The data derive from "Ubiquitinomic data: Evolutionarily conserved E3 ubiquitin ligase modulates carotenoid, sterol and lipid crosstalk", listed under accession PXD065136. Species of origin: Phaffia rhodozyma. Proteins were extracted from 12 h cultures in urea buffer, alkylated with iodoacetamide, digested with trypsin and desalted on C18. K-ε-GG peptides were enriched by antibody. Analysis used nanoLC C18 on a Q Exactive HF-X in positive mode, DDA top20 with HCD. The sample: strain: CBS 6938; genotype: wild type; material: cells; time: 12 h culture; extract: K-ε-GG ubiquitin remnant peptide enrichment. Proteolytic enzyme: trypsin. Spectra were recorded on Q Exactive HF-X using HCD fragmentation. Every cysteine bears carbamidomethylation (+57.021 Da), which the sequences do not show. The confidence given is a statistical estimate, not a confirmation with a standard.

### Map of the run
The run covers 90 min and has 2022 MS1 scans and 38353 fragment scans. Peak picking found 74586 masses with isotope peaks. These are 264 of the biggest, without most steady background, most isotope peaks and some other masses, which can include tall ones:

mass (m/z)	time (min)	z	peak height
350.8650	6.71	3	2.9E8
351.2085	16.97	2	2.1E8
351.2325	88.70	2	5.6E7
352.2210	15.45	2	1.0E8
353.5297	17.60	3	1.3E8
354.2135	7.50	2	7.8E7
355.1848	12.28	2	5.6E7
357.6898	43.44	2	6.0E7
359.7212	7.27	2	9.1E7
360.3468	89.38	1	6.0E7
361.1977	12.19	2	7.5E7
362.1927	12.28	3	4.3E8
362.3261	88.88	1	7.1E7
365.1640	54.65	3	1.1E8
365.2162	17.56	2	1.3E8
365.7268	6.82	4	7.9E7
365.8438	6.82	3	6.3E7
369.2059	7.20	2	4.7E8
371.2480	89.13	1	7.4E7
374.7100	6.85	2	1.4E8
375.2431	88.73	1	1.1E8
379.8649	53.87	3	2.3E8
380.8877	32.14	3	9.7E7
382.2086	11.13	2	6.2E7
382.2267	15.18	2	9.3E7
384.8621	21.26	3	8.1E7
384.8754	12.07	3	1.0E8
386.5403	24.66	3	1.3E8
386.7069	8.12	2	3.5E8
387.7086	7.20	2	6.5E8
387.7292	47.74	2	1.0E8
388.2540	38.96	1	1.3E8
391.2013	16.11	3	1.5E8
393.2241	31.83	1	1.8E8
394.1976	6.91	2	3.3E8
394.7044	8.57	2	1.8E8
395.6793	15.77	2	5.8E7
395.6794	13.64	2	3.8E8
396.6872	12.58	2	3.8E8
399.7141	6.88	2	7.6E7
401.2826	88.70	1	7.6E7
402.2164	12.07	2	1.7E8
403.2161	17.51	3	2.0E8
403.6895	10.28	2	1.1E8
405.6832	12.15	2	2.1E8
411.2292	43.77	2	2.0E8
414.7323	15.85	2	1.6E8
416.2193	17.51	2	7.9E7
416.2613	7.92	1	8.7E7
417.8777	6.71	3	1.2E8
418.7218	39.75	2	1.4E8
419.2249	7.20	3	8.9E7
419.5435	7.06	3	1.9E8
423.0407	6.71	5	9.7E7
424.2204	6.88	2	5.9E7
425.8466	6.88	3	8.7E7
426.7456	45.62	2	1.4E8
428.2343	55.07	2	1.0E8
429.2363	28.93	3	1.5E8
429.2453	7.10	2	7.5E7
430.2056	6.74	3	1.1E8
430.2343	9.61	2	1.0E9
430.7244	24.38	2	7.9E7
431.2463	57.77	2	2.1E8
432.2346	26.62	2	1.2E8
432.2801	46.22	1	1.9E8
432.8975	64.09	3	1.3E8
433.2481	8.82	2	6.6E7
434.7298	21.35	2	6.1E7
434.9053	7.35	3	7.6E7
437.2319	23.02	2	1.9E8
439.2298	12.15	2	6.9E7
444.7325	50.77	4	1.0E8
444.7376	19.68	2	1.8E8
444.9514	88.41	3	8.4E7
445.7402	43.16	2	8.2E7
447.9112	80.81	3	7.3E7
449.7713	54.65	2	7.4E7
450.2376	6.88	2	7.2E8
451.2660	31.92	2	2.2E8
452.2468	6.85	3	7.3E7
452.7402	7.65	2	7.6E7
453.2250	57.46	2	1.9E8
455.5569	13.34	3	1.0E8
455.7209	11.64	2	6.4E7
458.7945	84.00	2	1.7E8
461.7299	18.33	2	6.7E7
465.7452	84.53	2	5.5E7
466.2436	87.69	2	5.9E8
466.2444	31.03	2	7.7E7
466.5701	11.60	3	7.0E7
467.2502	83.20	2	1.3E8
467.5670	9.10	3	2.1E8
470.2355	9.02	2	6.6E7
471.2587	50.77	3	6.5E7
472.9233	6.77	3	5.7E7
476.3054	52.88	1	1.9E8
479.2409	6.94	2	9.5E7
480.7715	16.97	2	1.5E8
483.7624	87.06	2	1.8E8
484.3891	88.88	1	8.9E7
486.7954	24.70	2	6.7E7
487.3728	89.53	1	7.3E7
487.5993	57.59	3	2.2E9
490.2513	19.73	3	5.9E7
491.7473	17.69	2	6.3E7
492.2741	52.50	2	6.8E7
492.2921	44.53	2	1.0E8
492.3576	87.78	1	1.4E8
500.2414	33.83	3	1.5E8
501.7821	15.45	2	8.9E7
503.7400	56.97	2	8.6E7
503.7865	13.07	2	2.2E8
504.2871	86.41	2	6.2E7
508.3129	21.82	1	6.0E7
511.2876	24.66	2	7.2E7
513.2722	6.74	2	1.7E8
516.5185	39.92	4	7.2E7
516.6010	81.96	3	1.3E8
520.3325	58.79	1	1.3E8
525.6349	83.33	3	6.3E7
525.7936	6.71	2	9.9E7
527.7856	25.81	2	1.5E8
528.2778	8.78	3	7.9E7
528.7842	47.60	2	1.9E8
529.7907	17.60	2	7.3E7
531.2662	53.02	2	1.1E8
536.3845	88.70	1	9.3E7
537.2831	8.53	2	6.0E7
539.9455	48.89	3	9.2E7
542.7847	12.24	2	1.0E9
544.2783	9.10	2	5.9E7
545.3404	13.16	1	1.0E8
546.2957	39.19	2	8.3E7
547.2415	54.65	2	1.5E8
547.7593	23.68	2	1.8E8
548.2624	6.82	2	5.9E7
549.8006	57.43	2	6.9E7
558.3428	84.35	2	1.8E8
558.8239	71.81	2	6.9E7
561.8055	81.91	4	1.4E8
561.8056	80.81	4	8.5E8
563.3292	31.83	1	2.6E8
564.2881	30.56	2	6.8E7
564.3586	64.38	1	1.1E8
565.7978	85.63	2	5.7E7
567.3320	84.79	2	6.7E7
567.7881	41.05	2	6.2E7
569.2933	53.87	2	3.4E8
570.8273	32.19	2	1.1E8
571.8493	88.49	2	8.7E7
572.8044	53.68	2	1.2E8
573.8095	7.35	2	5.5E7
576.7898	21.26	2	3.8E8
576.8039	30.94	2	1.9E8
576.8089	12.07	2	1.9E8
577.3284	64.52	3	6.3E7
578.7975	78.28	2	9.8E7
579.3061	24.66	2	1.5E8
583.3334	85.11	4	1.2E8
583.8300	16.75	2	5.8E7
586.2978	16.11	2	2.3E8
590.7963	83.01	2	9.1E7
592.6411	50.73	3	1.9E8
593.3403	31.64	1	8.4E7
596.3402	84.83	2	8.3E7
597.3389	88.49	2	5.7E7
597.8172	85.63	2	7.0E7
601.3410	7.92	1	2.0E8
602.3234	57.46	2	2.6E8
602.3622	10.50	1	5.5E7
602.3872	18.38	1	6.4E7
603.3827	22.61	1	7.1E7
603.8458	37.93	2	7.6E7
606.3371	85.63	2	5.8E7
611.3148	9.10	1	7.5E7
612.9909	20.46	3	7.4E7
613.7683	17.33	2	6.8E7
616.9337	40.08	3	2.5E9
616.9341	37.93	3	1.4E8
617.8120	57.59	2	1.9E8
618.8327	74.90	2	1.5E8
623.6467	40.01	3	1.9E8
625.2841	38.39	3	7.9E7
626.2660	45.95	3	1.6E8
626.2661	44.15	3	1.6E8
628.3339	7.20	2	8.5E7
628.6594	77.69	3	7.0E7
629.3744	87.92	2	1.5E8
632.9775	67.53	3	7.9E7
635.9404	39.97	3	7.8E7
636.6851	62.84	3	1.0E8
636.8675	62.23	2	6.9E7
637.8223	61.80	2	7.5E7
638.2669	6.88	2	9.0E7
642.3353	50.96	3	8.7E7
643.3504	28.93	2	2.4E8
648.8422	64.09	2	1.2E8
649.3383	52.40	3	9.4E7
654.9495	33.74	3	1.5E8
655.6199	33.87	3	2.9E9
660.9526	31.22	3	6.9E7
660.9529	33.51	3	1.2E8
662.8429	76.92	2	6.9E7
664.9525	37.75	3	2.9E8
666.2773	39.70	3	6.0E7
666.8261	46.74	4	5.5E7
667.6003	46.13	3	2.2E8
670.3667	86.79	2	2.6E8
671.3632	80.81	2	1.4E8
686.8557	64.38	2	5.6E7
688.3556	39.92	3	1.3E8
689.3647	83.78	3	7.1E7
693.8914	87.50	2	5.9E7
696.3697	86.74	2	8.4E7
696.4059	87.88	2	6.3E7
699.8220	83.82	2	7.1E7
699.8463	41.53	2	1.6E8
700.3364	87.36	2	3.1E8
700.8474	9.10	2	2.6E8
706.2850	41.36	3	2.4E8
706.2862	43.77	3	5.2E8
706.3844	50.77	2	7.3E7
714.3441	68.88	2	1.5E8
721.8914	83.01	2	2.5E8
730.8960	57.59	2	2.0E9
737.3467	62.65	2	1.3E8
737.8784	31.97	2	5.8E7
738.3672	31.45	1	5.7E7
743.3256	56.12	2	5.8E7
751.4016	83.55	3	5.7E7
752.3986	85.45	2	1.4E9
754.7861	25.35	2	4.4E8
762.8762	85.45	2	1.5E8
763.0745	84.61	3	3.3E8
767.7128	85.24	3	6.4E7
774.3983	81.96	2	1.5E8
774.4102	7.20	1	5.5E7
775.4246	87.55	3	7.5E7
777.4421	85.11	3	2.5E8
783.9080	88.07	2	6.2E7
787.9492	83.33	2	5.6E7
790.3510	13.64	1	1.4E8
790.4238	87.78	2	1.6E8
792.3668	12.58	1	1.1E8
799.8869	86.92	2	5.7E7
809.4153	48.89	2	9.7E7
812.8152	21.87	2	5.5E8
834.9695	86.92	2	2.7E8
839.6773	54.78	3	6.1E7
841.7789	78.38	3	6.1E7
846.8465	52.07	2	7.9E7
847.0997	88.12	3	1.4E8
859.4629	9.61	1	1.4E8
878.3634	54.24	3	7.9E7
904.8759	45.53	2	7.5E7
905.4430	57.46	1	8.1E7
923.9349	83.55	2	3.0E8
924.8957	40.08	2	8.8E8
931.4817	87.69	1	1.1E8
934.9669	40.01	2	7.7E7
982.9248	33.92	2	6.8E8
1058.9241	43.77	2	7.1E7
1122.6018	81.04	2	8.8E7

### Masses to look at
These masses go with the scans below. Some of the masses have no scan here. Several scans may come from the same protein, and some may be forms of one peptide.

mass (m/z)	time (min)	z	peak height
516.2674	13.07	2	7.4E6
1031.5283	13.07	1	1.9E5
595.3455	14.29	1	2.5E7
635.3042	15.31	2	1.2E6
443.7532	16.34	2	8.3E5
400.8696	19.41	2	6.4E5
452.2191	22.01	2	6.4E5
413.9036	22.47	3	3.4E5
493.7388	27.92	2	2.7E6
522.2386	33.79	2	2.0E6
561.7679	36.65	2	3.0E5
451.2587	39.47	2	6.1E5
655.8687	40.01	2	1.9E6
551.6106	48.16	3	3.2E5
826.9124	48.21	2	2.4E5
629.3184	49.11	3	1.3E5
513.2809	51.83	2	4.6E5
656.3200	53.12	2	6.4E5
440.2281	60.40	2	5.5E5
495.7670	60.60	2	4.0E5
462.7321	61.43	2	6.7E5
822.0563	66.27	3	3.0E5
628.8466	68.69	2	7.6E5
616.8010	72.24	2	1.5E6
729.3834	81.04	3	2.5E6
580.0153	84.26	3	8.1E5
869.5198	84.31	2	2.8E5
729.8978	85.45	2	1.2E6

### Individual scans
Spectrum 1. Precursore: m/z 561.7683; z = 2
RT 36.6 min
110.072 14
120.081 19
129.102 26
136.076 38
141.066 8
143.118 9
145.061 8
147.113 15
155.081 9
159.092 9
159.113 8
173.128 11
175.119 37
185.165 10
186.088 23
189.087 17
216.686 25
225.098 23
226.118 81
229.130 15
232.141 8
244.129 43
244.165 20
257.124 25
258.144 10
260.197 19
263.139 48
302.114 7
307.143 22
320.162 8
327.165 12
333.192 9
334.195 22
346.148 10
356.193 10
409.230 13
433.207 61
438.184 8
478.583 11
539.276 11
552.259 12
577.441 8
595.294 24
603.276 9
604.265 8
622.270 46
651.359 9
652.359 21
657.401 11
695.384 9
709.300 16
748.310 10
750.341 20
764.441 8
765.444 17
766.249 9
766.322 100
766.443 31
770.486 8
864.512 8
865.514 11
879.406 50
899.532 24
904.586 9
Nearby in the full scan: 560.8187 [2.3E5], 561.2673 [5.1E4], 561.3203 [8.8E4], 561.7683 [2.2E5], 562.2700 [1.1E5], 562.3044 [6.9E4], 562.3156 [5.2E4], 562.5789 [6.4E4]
Best match: GSVLGSPSMCK (0.99)
Annotation: 147.113 y1, 307.143 y2, 438.184 y3, 622.270 y5, 709.300 y6, 766.322 y7, 879.406 y8, 145.061 b2, 244.129 b3, 129.102 y1-H2O, 346.148 y6-H2O++, 748.310 y7-H2O, 226.118 b3-H2O, 258.144 LGS internal
Probable co-eluting peptide: GGAAVILEPHR, charge 2, m/z 560.32; its peaks: 175.119 y1, 186.088 b3, 257.124 b4, 356.193 b5, 409.230 y3, 651.359 y5, 764.441 y6

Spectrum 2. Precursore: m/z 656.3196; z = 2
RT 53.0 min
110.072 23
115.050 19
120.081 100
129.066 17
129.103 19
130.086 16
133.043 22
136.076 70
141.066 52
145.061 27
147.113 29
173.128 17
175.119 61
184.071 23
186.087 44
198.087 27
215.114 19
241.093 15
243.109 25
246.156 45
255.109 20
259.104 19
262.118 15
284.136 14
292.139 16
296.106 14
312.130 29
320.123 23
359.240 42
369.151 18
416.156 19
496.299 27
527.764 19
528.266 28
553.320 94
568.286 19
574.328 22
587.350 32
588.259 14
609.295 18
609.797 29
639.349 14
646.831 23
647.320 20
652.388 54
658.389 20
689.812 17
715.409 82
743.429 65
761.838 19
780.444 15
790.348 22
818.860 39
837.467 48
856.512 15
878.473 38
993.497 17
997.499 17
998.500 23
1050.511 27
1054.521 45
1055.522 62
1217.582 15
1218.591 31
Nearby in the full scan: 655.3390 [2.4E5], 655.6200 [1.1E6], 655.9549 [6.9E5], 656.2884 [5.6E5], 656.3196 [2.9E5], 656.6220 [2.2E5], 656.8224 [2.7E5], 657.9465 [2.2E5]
Best match: GGFGDYGAGGQVVK (0.99)
Annotation: 147.113 y1, 587.350 y6, 658.389 y7, 715.409 y8, 878.473 y9, 993.497 y10, 1050.511 y11, 115.050 b2, 262.118 b3, 129.103 y1-H2O, 130.086 y1-NH3, 416.156 b5-H2O, 647.320 precursor-H2O++, 320.123 FGD internal, 120.081 imm(F), 136.076 imm(Y)
Probable co-eluting peptide: GGAGSGGGSCYGCGQVGHLAR, charge 3, m/z 655.62; its peaks: 175.119 y1, 186.087 b3, 243.109 b4, 246.156 y2, 359.240 y3, 496.299 y4, 553.320 y5, 652.388 y6, 780.444 y7, 837.467 y8, 997.499 y9, 1054.521 y10, 1217.582 y11

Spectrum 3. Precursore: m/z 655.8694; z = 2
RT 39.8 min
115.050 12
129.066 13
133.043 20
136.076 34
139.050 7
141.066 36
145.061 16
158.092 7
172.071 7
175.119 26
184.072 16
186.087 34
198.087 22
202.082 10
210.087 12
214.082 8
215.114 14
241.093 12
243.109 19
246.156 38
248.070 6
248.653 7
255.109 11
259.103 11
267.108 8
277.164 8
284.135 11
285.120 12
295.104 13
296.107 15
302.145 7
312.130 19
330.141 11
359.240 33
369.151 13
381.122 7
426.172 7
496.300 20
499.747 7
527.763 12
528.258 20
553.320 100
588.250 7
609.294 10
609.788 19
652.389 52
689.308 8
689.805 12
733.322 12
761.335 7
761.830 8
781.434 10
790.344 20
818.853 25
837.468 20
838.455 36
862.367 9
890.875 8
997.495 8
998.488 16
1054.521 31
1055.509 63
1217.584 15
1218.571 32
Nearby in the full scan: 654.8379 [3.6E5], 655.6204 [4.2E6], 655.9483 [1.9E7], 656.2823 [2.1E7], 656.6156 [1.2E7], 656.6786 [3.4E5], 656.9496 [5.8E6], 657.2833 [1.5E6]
Best match: unidentified
A peptide near this m/z would explain some peaks: GGAGSGGGSCYGCGQVGHLAR, charge 3, m/z 655.62; its peaks: 115.050 b2, 175.119 y1, 186.087 b3, 243.109 b4, 246.156 y2, 330.141 b5, 359.240 y3, 496.300 y4, 553.320 y5, 652.389 y6, 837.468 y8, 997.495 y9, 1054.521 y10, 1217.584 y11

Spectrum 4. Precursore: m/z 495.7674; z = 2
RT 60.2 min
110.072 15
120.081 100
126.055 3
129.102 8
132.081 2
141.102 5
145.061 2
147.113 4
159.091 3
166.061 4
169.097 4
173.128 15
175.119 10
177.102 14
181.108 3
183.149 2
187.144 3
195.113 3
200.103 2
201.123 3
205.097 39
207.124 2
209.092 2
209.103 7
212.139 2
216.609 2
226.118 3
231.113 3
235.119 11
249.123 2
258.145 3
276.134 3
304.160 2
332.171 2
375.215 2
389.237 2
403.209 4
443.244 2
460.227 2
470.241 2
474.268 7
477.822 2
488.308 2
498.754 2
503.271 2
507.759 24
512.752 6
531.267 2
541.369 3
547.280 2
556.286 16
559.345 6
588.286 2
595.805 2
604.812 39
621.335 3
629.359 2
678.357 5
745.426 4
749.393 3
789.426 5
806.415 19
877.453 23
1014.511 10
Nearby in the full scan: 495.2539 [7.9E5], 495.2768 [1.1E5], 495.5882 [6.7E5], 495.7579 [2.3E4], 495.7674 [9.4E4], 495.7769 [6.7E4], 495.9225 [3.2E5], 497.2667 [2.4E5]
Best match: SGTWAVLEK (0.90)
Annotation: 147.113 y1, 389.237 y3, 488.308 y4, 559.345 y5, 745.426 y6, 145.061 b2, 129.102 y1-H2O, 258.145 y2-H2O, 443.244 y8-H2O++, 159.091 imm(W)
Probable co-eluting peptide: FGAPPHAGAGFGLER, charge 3, m/z 495.25; its peaks: 175.119 y1, 205.097 b2, 276.134 b3, 304.160 y2, 470.241 b5, 474.268 y4, 621.335 y5, 678.357 y6, 749.393 y7, 806.415 y8, 877.453 y9, 1014.511 y10

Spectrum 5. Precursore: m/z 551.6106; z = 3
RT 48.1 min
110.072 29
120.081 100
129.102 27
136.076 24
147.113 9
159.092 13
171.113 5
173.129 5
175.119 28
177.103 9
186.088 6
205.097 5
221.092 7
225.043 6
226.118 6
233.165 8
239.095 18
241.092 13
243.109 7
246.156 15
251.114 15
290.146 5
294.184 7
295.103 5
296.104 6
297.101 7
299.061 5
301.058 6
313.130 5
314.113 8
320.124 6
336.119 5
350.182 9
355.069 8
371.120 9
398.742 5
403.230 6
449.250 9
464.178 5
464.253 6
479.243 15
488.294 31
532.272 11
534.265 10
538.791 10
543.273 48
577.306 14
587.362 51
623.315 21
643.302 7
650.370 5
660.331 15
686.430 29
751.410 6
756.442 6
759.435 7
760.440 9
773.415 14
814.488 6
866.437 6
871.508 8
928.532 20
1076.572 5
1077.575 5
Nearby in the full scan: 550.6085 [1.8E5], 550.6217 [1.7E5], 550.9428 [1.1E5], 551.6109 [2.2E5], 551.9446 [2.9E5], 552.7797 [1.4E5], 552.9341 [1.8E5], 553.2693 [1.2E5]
Best match: GGFGDYGAGGQVVK[GG]AR (0.99)
Annotation: 175.119 y1, 246.156 y2, 488.294 y3, 587.362 y4, 294.184 y4++, 686.430 y5, 814.488 y6, 871.508 y7, 928.532 y8, 186.088 GAG internal, 243.109 GGQ internal, 320.124 FGD internal, 336.119 GDY internal, 120.081 imm(F), 136.076 imm(Y)

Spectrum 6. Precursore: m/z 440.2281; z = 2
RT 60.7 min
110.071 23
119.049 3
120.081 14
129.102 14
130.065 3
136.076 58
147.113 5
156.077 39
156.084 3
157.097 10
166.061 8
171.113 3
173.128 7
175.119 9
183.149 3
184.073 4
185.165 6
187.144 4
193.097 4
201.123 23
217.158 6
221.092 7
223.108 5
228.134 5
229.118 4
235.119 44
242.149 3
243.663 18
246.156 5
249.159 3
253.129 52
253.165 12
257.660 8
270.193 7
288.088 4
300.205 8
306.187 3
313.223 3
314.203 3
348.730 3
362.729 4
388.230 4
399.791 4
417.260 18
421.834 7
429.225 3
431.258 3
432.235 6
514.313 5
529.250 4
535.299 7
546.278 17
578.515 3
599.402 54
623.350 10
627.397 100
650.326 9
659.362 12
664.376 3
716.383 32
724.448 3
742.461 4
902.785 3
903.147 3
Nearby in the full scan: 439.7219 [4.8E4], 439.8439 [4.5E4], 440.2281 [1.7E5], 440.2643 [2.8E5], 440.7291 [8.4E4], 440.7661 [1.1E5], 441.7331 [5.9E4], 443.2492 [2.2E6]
Best match: YGLNWAR (0.99)
Annotation: 175.119 y1, 246.156 y2, 432.235 y3, 546.278 y4, 659.362 y5, 716.383 y6, 221.092 b2, 529.250 y4-NH3, 193.097 a2, 136.076 imm(Y)

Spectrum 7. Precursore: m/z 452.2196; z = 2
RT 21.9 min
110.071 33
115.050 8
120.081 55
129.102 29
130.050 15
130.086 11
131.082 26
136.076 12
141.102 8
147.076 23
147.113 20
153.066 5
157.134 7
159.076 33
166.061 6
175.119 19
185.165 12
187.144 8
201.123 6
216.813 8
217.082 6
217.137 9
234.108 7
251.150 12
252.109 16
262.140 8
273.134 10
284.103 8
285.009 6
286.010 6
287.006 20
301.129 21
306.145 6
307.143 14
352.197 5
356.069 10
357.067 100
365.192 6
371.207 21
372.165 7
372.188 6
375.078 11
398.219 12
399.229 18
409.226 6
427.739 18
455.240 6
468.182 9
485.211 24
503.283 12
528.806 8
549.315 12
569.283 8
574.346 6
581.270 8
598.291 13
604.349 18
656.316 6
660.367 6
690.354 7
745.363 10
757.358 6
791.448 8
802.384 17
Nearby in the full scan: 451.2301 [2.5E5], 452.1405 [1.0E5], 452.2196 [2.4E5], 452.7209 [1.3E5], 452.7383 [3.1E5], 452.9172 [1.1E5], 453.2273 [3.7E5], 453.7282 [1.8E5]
Best match: TGFIHNSQ (0.99)
Annotation: 147.076 y1, 234.108 y2, 485.211 y4, 598.291 y5, 745.363 y6, 802.384 y7, 159.076 b2, 306.145 b3, 757.358 b7, 130.050 y1-NH3, 217.082 y2-NH3, 468.182 y4-NH3, 581.270 y5-NH3, 131.082 a2, 365.192 IHN internal, 398.219 FIH internal, 455.240 GFIH internal, 110.071 imm(H), 120.081 imm(F)

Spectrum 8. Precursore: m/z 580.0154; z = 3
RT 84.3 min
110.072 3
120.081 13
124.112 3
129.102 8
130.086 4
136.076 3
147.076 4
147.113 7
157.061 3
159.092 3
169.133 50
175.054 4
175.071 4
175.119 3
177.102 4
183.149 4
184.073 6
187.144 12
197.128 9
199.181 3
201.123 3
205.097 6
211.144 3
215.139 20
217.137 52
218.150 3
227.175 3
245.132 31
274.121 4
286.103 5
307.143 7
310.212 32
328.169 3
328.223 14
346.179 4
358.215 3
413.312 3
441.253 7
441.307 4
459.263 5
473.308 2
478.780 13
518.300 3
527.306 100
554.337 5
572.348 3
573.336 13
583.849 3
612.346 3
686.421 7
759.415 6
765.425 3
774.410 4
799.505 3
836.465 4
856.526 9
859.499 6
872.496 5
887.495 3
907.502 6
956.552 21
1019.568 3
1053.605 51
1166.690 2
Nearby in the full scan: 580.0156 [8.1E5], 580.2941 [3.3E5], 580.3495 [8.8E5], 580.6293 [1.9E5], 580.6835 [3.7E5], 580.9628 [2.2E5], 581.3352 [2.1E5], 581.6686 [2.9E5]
Best match: LMLTLLPPGSK[GG]LAAAK (0.99)
Annotation: 147.113 y1, 218.150 y2, 473.308 y5, 859.499 y8, 956.552 y9, 478.780 y9++, 1053.605 y10, 527.306 y10++, 1166.690 y11, 583.849 y11++, 245.132 b2, 358.215 b3, 459.263 b4, 572.348 b5, 129.102 y1-H2O, 130.086 y1-NH3, 201.123 y2-NH3, 518.300 y10-H2O++, 441.253 b4-H2O, 554.337 b5-H2O, 217.137 a2, 183.149 LP-CO internal, 187.144 LT-CO internal, 197.128 LT-H2O internal, 199.181 LL-CO internal, 211.144 LP internal, 215.139 LT internal, 227.175 LL internal, 310.212 LTL-H2O internal, 328.169 MLT-H2O internal, 328.223 LTL internal, 346.179 MLT internal, 441.307 LTLL internal

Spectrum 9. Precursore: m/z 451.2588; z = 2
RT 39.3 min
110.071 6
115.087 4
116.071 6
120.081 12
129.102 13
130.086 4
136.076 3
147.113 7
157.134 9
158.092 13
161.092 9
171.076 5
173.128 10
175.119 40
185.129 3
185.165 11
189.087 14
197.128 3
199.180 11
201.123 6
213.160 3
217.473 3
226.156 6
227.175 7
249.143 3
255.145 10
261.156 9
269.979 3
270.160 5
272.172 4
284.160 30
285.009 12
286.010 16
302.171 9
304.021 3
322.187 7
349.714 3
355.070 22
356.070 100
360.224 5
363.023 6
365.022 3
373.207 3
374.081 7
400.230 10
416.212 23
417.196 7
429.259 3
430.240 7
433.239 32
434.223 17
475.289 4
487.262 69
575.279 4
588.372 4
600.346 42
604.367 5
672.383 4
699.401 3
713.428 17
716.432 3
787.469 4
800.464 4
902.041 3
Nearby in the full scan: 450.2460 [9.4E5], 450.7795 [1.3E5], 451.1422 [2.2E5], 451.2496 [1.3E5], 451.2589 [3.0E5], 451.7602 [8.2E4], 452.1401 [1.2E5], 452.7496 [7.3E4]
Best match: TSLLGSAPR (0.99)
Annotation: 175.119 y1, 272.172 y2, 430.240 y4, 487.262 y5, 600.346 y6, 713.428 y7, 800.464 y8, 189.087 b2, 302.171 b3, 158.092 y1-NH3, 255.145 y2-NH3, 171.076 b2-H2O, 284.160 b3-H2O, 161.092 a2

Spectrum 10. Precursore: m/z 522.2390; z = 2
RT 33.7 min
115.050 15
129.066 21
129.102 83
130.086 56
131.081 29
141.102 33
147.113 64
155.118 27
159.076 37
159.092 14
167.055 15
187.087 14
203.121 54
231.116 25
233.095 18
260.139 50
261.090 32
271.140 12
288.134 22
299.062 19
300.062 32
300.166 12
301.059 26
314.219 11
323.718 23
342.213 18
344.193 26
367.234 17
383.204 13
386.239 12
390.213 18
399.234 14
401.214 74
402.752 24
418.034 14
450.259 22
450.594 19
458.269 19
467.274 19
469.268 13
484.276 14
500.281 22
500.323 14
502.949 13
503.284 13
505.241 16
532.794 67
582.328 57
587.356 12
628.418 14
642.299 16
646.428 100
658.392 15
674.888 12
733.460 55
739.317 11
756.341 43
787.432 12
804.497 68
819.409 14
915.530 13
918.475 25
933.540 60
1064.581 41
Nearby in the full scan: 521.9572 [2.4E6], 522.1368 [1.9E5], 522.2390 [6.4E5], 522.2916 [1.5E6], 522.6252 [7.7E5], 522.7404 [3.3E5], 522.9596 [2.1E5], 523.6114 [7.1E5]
Best match: TWNHDGWK (0.99)
Annotation: 147.113 y1, 390.213 y3, 505.241 y4, 642.299 y5, 756.341 y6, 288.134 b2, 129.102 y1-H2O, 130.086 y1-NH3, 739.317 y6-NH3, 260.139 a2, 159.092 imm(W)

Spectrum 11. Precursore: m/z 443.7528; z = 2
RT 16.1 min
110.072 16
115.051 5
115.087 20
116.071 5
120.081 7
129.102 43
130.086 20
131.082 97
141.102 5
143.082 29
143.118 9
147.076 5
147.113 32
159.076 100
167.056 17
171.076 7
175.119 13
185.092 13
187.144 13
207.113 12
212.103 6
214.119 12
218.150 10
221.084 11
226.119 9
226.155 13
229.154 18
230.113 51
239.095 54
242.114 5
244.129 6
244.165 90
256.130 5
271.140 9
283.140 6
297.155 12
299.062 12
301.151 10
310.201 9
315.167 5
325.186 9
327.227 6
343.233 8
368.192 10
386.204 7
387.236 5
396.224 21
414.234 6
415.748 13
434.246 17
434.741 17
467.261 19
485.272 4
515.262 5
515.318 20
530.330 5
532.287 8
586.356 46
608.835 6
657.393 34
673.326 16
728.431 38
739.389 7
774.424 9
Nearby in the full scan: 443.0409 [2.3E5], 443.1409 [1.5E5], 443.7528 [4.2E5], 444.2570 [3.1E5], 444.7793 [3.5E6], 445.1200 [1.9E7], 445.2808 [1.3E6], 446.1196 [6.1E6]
Best match: SAAAAATVPK (0.99)
Annotation: 147.113 y1, 244.165 y2, 343.233 y3, 515.318 y5, 586.356 y6, 657.393 y7, 728.431 y8, 159.076 b2, 230.113 b3, 301.151 b4, 129.102 y1-H2O, 130.086 y1-NH3, 226.155 y2-H2O, 212.103 b3-H2O, 283.140 b4-H2O, 131.082 a2, 115.087 AA-CO internal, 143.082 AA internal, 214.119 AAA internal, 226.119 AAT-H2O internal, 244.129 AAT internal, 315.167 AAAT internal

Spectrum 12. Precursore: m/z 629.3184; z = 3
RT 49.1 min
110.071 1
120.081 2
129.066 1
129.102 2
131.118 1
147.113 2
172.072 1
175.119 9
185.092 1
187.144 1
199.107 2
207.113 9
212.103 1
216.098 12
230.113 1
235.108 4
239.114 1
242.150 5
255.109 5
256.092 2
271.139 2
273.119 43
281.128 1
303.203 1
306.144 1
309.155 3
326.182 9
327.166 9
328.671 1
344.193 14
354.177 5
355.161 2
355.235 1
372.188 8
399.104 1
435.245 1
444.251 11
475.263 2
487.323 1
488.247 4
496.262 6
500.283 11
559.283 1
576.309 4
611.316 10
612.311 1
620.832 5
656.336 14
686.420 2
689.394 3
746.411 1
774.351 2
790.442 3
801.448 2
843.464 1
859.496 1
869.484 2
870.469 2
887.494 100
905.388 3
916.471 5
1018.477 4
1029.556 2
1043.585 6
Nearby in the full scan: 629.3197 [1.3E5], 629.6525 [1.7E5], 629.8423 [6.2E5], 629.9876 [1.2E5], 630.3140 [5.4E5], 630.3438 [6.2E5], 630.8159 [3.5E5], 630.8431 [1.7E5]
Best match: SFASK[GG]AEGPLQPAPTDR (0.90)
Annotation: 175.119 y1, 488.247 y4, 559.283 y5, 656.336 y6, 328.671 y6++, 235.108 b2, 306.144 b3, 273.119 y2-NH3, 271.139 y5-H2O++, 309.155 b5-H2O++, 207.113 a2, 355.161 AEGP internal, 120.081 imm(F)
Probable co-eluting peptide: TNGVPTLTSVNR, charge 2, m/z 629.84; its peaks: 216.098 b2, 372.188 b4, 475.263 y4, 576.309 y5, 689.394 y6, 790.442 y7, 887.494 y8, 1043.585 y10

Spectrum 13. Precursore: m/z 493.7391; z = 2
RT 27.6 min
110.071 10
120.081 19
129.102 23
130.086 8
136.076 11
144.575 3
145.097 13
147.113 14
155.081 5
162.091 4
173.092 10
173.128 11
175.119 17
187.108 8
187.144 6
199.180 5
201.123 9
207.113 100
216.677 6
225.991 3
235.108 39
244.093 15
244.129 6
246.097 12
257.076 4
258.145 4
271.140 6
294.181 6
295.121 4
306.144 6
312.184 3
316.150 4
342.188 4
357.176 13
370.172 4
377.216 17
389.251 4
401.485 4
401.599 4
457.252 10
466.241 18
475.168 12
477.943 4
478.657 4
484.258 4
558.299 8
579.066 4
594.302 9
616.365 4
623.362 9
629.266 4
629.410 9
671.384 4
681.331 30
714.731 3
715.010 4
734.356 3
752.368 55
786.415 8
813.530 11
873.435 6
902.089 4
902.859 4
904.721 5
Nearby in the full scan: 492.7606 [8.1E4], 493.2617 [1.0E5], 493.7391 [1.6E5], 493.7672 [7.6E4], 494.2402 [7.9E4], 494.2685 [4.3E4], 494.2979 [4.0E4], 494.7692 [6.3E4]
Best match: SFASQGAYR (0.80); something else (0.20)
Annotation: 175.119 y1, 466.241 y4, 594.302 y5, 681.331 y6, 752.368 y7, 235.108 b2, 306.144 b3, 734.356 y7-H2O, 207.113 a2, 120.081 imm(F), 136.076 imm(Y)

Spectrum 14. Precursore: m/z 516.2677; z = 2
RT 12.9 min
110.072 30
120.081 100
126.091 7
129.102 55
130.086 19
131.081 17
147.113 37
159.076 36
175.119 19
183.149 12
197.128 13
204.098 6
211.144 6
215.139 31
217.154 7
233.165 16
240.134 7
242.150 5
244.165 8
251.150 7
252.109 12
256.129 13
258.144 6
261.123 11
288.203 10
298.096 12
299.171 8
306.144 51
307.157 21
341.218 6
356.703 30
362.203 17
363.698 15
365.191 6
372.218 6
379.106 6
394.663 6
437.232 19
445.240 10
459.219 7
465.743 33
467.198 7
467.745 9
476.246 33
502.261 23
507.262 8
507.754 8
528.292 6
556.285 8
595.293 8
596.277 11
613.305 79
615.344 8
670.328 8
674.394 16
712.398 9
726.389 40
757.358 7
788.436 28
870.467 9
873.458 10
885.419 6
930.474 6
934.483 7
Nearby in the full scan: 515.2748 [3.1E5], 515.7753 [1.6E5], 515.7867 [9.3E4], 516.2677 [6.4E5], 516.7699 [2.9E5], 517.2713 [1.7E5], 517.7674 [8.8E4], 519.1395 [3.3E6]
Compared with scan 7, the neutral mass is about 128.10 Da heavier. The peaks in common include that scan's b2, b3 and b7. Moved by the same mass: that scan's y2 to 362.203 (y3 here), y4 to 613.305 (y5 here), y5 to 726.389 (y6 here), y6 to 873.458 (y7 here), y7 to 930.474 (y8 here).
Best match: TGFIHNSQK (0.99)
Annotation: 147.113 y1, 362.203 y3, 476.246 y4, 613.305 y5, 307.157 y5++, 726.389 y6, 363.698 y6++, 873.458 y7, 437.232 y7++, 930.474 y8, 465.743 y8++, 159.076 b2, 306.144 b3, 556.285 b5, 670.328 b6, 757.358 b7, 885.419 b8, 129.102 y1-H2O, 130.086 y1-NH3, 258.144 y2-NH3, 459.219 y4-NH3, 595.293 y5-H2O, 596.277 y5-NH3, 131.081 a2, 528.292 a5, 507.262 precursor-H2O++, 507.754 precursor-NH3++, 251.150 IH internal, 252.109 HN internal, 365.191 IHN internal, 467.198 HNSQ internal, 110.072 imm(H), 120.081 imm(F)

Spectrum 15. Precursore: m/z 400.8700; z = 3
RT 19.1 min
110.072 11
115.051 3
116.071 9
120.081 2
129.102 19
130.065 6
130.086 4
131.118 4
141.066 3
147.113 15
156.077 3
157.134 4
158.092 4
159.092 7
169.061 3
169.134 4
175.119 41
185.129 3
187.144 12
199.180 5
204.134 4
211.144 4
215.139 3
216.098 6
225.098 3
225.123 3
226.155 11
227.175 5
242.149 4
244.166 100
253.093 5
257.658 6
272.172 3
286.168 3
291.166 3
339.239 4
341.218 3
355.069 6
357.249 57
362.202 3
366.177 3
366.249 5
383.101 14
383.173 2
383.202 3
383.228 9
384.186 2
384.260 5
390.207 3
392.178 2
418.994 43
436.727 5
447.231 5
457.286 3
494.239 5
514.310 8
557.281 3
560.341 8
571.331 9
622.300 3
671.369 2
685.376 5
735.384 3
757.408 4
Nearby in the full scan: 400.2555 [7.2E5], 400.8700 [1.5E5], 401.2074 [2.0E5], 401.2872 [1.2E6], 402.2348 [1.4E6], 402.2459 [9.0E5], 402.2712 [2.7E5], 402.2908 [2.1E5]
Best match: ANQEWGPK[GG]R isolated at M+1 (0.95)
Annotation: 175.119 y1, 514.310 y3, 257.658 y3++, 571.331 y4, 286.168 y4++, 757.408 y5, 169.061 b2-NH3, 158.092 a2, 159.092 imm(W)

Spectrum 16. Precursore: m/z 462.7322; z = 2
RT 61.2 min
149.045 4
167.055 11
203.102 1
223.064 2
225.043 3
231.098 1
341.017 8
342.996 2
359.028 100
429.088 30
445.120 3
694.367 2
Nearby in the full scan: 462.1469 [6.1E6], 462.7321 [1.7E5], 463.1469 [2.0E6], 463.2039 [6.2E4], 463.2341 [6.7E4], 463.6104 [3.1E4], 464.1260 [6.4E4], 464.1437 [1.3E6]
Best match: TEYGLWR (0.60); something else (0.40)
Annotation: 694.367 y5, 231.098 b2, 203.102 a2

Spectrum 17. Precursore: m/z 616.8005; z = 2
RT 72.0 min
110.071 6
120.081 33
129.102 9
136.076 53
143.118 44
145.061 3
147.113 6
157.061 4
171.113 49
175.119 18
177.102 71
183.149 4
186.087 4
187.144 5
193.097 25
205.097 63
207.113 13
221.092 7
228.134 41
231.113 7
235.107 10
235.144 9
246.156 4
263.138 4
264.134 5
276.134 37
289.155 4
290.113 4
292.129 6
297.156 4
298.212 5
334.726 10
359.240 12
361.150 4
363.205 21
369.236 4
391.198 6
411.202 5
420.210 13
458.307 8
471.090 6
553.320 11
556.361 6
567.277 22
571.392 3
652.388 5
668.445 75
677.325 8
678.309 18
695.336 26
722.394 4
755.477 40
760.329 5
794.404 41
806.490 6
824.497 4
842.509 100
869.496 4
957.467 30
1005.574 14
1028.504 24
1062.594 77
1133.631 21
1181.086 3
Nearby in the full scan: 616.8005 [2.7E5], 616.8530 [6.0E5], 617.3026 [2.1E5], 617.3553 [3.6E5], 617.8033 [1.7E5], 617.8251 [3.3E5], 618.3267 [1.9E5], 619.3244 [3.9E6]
Best match: GFAYVQFGSEK (0.99)
Annotation: 147.113 y1, 420.210 y4, 567.277 y5, 695.336 y6, 794.404 y7, 957.467 y8, 1028.504 y9, 205.097 b2, 276.134 b3, 129.102 y1-H2O, 677.325 y6-H2O, 678.309 y6-NH3, 177.102 a2, 292.129 FGS internal, 120.081 imm(F), 136.076 imm(Y)
Probable co-eluting peptide: VAGYSSPIVALR, charge 2, m/z 616.85; its peaks: 171.113 b2, 175.119 y1, 228.134 b3, 359.240 y3, 391.198 b4, 458.307 y4, 571.392 y5, 668.445 y6, 755.477 y7, 842.509 y8, 1005.574 y9, 1062.594 y10, 1133.631 y11

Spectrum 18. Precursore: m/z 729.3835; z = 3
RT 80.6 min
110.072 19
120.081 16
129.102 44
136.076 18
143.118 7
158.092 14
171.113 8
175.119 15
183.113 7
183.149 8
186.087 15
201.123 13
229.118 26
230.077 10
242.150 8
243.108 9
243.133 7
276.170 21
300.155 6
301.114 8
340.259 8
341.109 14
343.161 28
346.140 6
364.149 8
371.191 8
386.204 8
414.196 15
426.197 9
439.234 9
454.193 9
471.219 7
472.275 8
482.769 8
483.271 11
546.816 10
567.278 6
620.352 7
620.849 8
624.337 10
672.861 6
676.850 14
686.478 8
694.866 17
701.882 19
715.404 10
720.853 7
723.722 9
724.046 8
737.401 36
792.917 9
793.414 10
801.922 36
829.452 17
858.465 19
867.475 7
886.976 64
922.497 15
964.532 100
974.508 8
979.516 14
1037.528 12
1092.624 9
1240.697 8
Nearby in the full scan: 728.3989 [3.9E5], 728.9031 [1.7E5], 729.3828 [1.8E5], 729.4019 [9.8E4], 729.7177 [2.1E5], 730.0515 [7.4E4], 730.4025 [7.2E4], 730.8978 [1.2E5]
Best match: LDNAGLEAYFKPHGNVVSVR (0.99)
Annotation: 175.119 y1, 867.475 y8, 964.532 y9, 482.769 y9++, 1092.624 y10, 546.816 y10++, 620.352 y11++, 701.882 y12++, 737.401 y13++, 801.922 y14++, 858.465 y15++, 886.976 y16++, 922.497 y17++, 979.516 y18++, 229.118 b2, 343.161 b3, 414.196 b4, 471.219 b5, 158.092 y1-NH3, 792.917 y14-H2O++, 793.414 y14-NH3++, 454.193 b5-NH3, 567.278 b6-NH3, 201.123 a2, 386.204 a4, 143.118 GL-CO internal, 171.113 GL internal, 186.087 NA internal, 230.077 DN internal, 242.150 AGL internal, 243.108 NAG internal, 243.133 LE internal, 276.170 FK internal, 300.155 GLE internal, 301.114 DNA internal, 346.140 EAY-H2O internal, 364.149 EAY internal, 371.191 AGLE internal, 439.234 YFK internal, 110.072 imm(H), 120.081 imm(F), 136.076 imm(Y), 620.849 y11++ M+1

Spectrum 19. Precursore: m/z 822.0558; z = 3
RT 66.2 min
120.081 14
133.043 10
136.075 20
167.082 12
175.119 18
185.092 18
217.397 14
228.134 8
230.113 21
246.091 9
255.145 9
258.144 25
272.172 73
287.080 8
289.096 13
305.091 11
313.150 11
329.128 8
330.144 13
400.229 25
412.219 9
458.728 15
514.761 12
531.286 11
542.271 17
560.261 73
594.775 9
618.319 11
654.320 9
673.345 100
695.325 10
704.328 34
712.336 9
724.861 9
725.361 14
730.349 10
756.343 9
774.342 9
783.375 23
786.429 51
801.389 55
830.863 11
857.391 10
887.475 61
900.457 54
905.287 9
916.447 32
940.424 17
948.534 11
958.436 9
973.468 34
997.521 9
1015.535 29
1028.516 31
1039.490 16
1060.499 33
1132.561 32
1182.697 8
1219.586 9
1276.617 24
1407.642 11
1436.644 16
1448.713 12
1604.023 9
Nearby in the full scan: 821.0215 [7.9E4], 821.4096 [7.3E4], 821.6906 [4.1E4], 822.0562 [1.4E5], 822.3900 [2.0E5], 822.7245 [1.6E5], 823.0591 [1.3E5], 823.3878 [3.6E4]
Best match: TPTAEELDTVPSYSGPSNSSTAPR (0.90)
Annotation: 175.119 y1, 272.172 y2, 531.286 y5, 618.319 y6, 916.447 y9, 458.728 y9++, 973.468 y10, 1060.499 y11, 1407.642 y14, 704.328 y14++, 857.391 b8, 958.436 b9, 255.145 y2-NH3, 801.389 y8-H2O, 695.325 y14-H2O++, 940.424 b9-H2O, 1039.490 b10-H2O, 136.075 imm(Y)

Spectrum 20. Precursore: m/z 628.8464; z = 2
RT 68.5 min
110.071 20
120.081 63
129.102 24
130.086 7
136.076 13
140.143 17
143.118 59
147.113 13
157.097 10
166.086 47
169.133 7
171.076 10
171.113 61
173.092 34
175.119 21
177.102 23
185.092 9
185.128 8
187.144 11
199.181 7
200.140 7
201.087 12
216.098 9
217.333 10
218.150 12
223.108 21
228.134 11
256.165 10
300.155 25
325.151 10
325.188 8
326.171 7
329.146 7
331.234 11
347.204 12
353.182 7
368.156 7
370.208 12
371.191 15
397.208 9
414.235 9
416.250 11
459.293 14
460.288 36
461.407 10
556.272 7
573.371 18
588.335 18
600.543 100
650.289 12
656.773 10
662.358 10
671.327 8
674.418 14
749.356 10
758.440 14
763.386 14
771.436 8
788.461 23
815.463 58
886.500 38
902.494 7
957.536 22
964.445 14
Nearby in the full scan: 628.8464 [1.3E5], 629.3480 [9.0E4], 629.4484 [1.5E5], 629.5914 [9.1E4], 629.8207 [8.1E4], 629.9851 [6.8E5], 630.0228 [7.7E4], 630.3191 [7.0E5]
Best match: GLEAAGGIEGALAK (0.99)
Annotation: 147.113 y1, 218.150 y2, 331.234 y3, 459.293 y5, 588.335 y6, 758.440 y8, 815.463 y9, 886.500 y10, 957.536 y11, 171.113 b2, 300.155 b3, 371.191 b4, 556.272 b7, 129.102 y1-H2O, 130.086 y1-NH3, 200.140 y2-H2O, 353.182 b4-H2O, 143.118 a2, 228.134 GGI internal, 256.165 ALA internal, 329.146 EAAG internal

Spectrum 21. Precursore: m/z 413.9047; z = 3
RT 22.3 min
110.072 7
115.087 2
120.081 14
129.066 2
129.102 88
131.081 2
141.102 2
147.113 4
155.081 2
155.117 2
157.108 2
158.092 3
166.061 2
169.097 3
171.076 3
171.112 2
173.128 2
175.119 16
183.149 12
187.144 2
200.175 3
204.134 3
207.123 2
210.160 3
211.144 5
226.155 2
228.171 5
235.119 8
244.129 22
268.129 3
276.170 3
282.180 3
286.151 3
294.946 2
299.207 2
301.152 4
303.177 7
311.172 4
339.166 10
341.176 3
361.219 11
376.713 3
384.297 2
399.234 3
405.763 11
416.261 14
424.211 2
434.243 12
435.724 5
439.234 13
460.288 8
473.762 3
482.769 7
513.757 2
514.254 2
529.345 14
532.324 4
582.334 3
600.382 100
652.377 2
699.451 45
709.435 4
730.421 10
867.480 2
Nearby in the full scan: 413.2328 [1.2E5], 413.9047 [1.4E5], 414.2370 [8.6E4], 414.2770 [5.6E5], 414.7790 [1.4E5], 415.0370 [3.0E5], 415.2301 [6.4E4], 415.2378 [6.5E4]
Against scan 18, the neutral mass is about 946.44 Da lighter. The peaks in common include that scan's y1, y8 and y9++.
Best match: FKPHGNVVSVR (0.99)
Annotation: 175.119 y1, 361.219 y3, 460.288 y4, 730.421 y7, 867.480 y8, 434.243 y8++, 482.769 y9++, 276.170 b2, 341.176 b6++, 157.108 y1-H2O, 158.092 y1-NH3, 473.762 y9-H2O++, 110.072 imm(H), 120.081 imm(F)

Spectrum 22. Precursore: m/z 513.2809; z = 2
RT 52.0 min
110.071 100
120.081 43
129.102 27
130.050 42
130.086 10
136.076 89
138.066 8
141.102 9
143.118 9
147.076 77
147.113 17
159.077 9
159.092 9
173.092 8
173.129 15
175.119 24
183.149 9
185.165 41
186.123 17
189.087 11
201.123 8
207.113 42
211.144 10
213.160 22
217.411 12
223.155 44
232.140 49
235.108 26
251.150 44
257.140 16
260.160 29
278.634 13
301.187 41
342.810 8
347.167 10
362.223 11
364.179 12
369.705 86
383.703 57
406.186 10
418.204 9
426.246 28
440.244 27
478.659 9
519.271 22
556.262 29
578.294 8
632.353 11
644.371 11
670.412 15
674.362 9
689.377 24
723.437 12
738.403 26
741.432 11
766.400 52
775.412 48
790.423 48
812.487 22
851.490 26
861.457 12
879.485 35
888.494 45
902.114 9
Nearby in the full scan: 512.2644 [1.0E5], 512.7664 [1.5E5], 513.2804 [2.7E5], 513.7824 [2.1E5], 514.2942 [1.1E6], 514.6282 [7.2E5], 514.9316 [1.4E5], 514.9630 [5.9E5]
Best match: HFRDPLLQ (0.70); something else (0.30)
Annotation: 147.076 y1, 260.160 y2, 741.432 y6, 888.494 y7, 556.262 b4, 278.634 b4++, 766.400 b6, 383.703 b6++, 879.485 b7, 440.244 b7++, 130.050 y1-NH3, 257.140 a2, 738.403 a6, 851.490 a7, 110.071 imm(H), 120.081 imm(F)

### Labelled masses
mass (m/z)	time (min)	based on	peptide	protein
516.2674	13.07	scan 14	TGFIHNSQK	C2H2-type Zn-finger protein (A0A0F7SME5)
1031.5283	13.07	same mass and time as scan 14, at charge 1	TGFIHNSQK	C2H2-type Zn-finger protein (A0A0F7SME5)
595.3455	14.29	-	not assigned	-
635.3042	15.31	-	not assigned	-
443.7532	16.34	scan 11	SAAAAATVPK	Nuclear localization sequence binding protein (A0A0F7SMB4)
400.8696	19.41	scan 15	ANQEWGPK[GG]R isolated at M+1	Vacuolar assembly/sorting protein VPS9 (A0A0F7STD1)
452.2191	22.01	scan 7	TGFIHNSQ	C2H2-type Zn-finger protein (A0A0F7SME5)
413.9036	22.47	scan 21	FKPHGNVVSVR	Nuclear localization sequence binding protein (A0A0F7SMB4)
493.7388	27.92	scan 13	SFASQGAYR (uncertain)	C2H2-type Zn-finger protein (A0A0F7SME5), if the peptide is right
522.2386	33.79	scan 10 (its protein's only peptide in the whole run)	TWNHDGWK	Chitin synthase (A0A0F7SQE4) (rests on one peptide)
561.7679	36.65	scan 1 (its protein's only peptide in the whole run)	GSVLGSPSMCK	Uncharacterized protein family, glycosyl hydrolase catalytic domain (A0A0F7SN85) (rests on one peptide)
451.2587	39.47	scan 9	TSLLGSAPR	Vacuolar assembly/sorting protein VPS9 (A0A0F7STD1)
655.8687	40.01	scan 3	not assigned	-
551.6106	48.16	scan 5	GGFGDYGAGGQVVK[GG]AR	C2H2-type Zn-finger protein (A0A0F7SME5)
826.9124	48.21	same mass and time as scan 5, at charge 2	GGFGDYGAGGQVVK[GG]AR	C2H2-type Zn-finger protein (A0A0F7SME5)
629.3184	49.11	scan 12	SFASK[GG]AEGPLQPAPTDR	Vacuolar assembly/sorting protein VPS9 (A0A0F7STD1)
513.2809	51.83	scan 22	HFRDPLLQ (uncertain)	C2H2-type Zn-finger protein (A0A0F7SME5), if the peptide is right
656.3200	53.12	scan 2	GGFGDYGAGGQVVK	C2H2-type Zn-finger protein (A0A0F7SME5)
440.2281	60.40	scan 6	YGLNWAR	Uncharacterized conserved protein (A0A0F7SP27)
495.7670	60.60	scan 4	SGTWAVLEK	Uncharacterized conserved protein (A0A0F7SP27)
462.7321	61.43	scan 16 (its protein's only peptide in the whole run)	TEYGLWR (uncertain)	Actin cortical patch SUR7/pH-response regulator PalI (A0A0F7SQJ3), if the peptide is right (rests on one peptide)
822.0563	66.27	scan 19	TPTAEELDTVPSYSGPSNSSTAPR	C2H2-type Zn-finger protein (A0A0F7SME5)
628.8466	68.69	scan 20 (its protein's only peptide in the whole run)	GLEAAGGIEGALAK	Uncharacterized protein (A0A0F7SK65) (rests on one peptide)
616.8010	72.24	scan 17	GFAYVQFGSEK	Nuclear localization sequence binding protein (A0A0F7SMB4)
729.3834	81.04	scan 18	LDNAGLEAYFKPHGNVVSVR	Nuclear localization sequence binding protein (A0A0F7SMB4)
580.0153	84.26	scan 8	LMLTLLPPGSK[GG]LAAAK	Uncharacterized conserved protein (A0A0F7SP27)
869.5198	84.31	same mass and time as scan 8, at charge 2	LMLTLLPPGSK[GG]LAAAK	Uncharacterized conserved protein (A0A0F7SP27)
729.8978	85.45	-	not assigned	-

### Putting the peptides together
- Scans 2, 5, 7, 14 and 19: 5 peptides of C2H2-type Zn-finger protein (A0A0F7SME5, Phaffia rhodozyma). These scans cover residues 163-186, 466-481 and 507-515 of its 523 residues. Scans 13 and 22 may belong here too.
- Scans 4, 6 and 8: 3 peptides of Uncharacterized conserved protein (A0A0F7SP27, Phaffia rhodozyma). These scans cover residues 159-174 and 196-211 of its 419 residues.
- Scans 9, 12 and 15: 3 peptides of Vacuolar assembly/sorting protein VPS9 (A0A0F7STD1, Phaffia rhodozyma). These scans cover residues 375-383, 1080-1088 and 1148-1164 of its 1324 residues.
- Scans 11, 17, 18 and 21: 4 peptides of Nuclear localization sequence binding protein (A0A0F7SMB4, Phaffia rhodozyma). These scans cover residues 10-19, 116-135 and 248-258 of its 319 residues.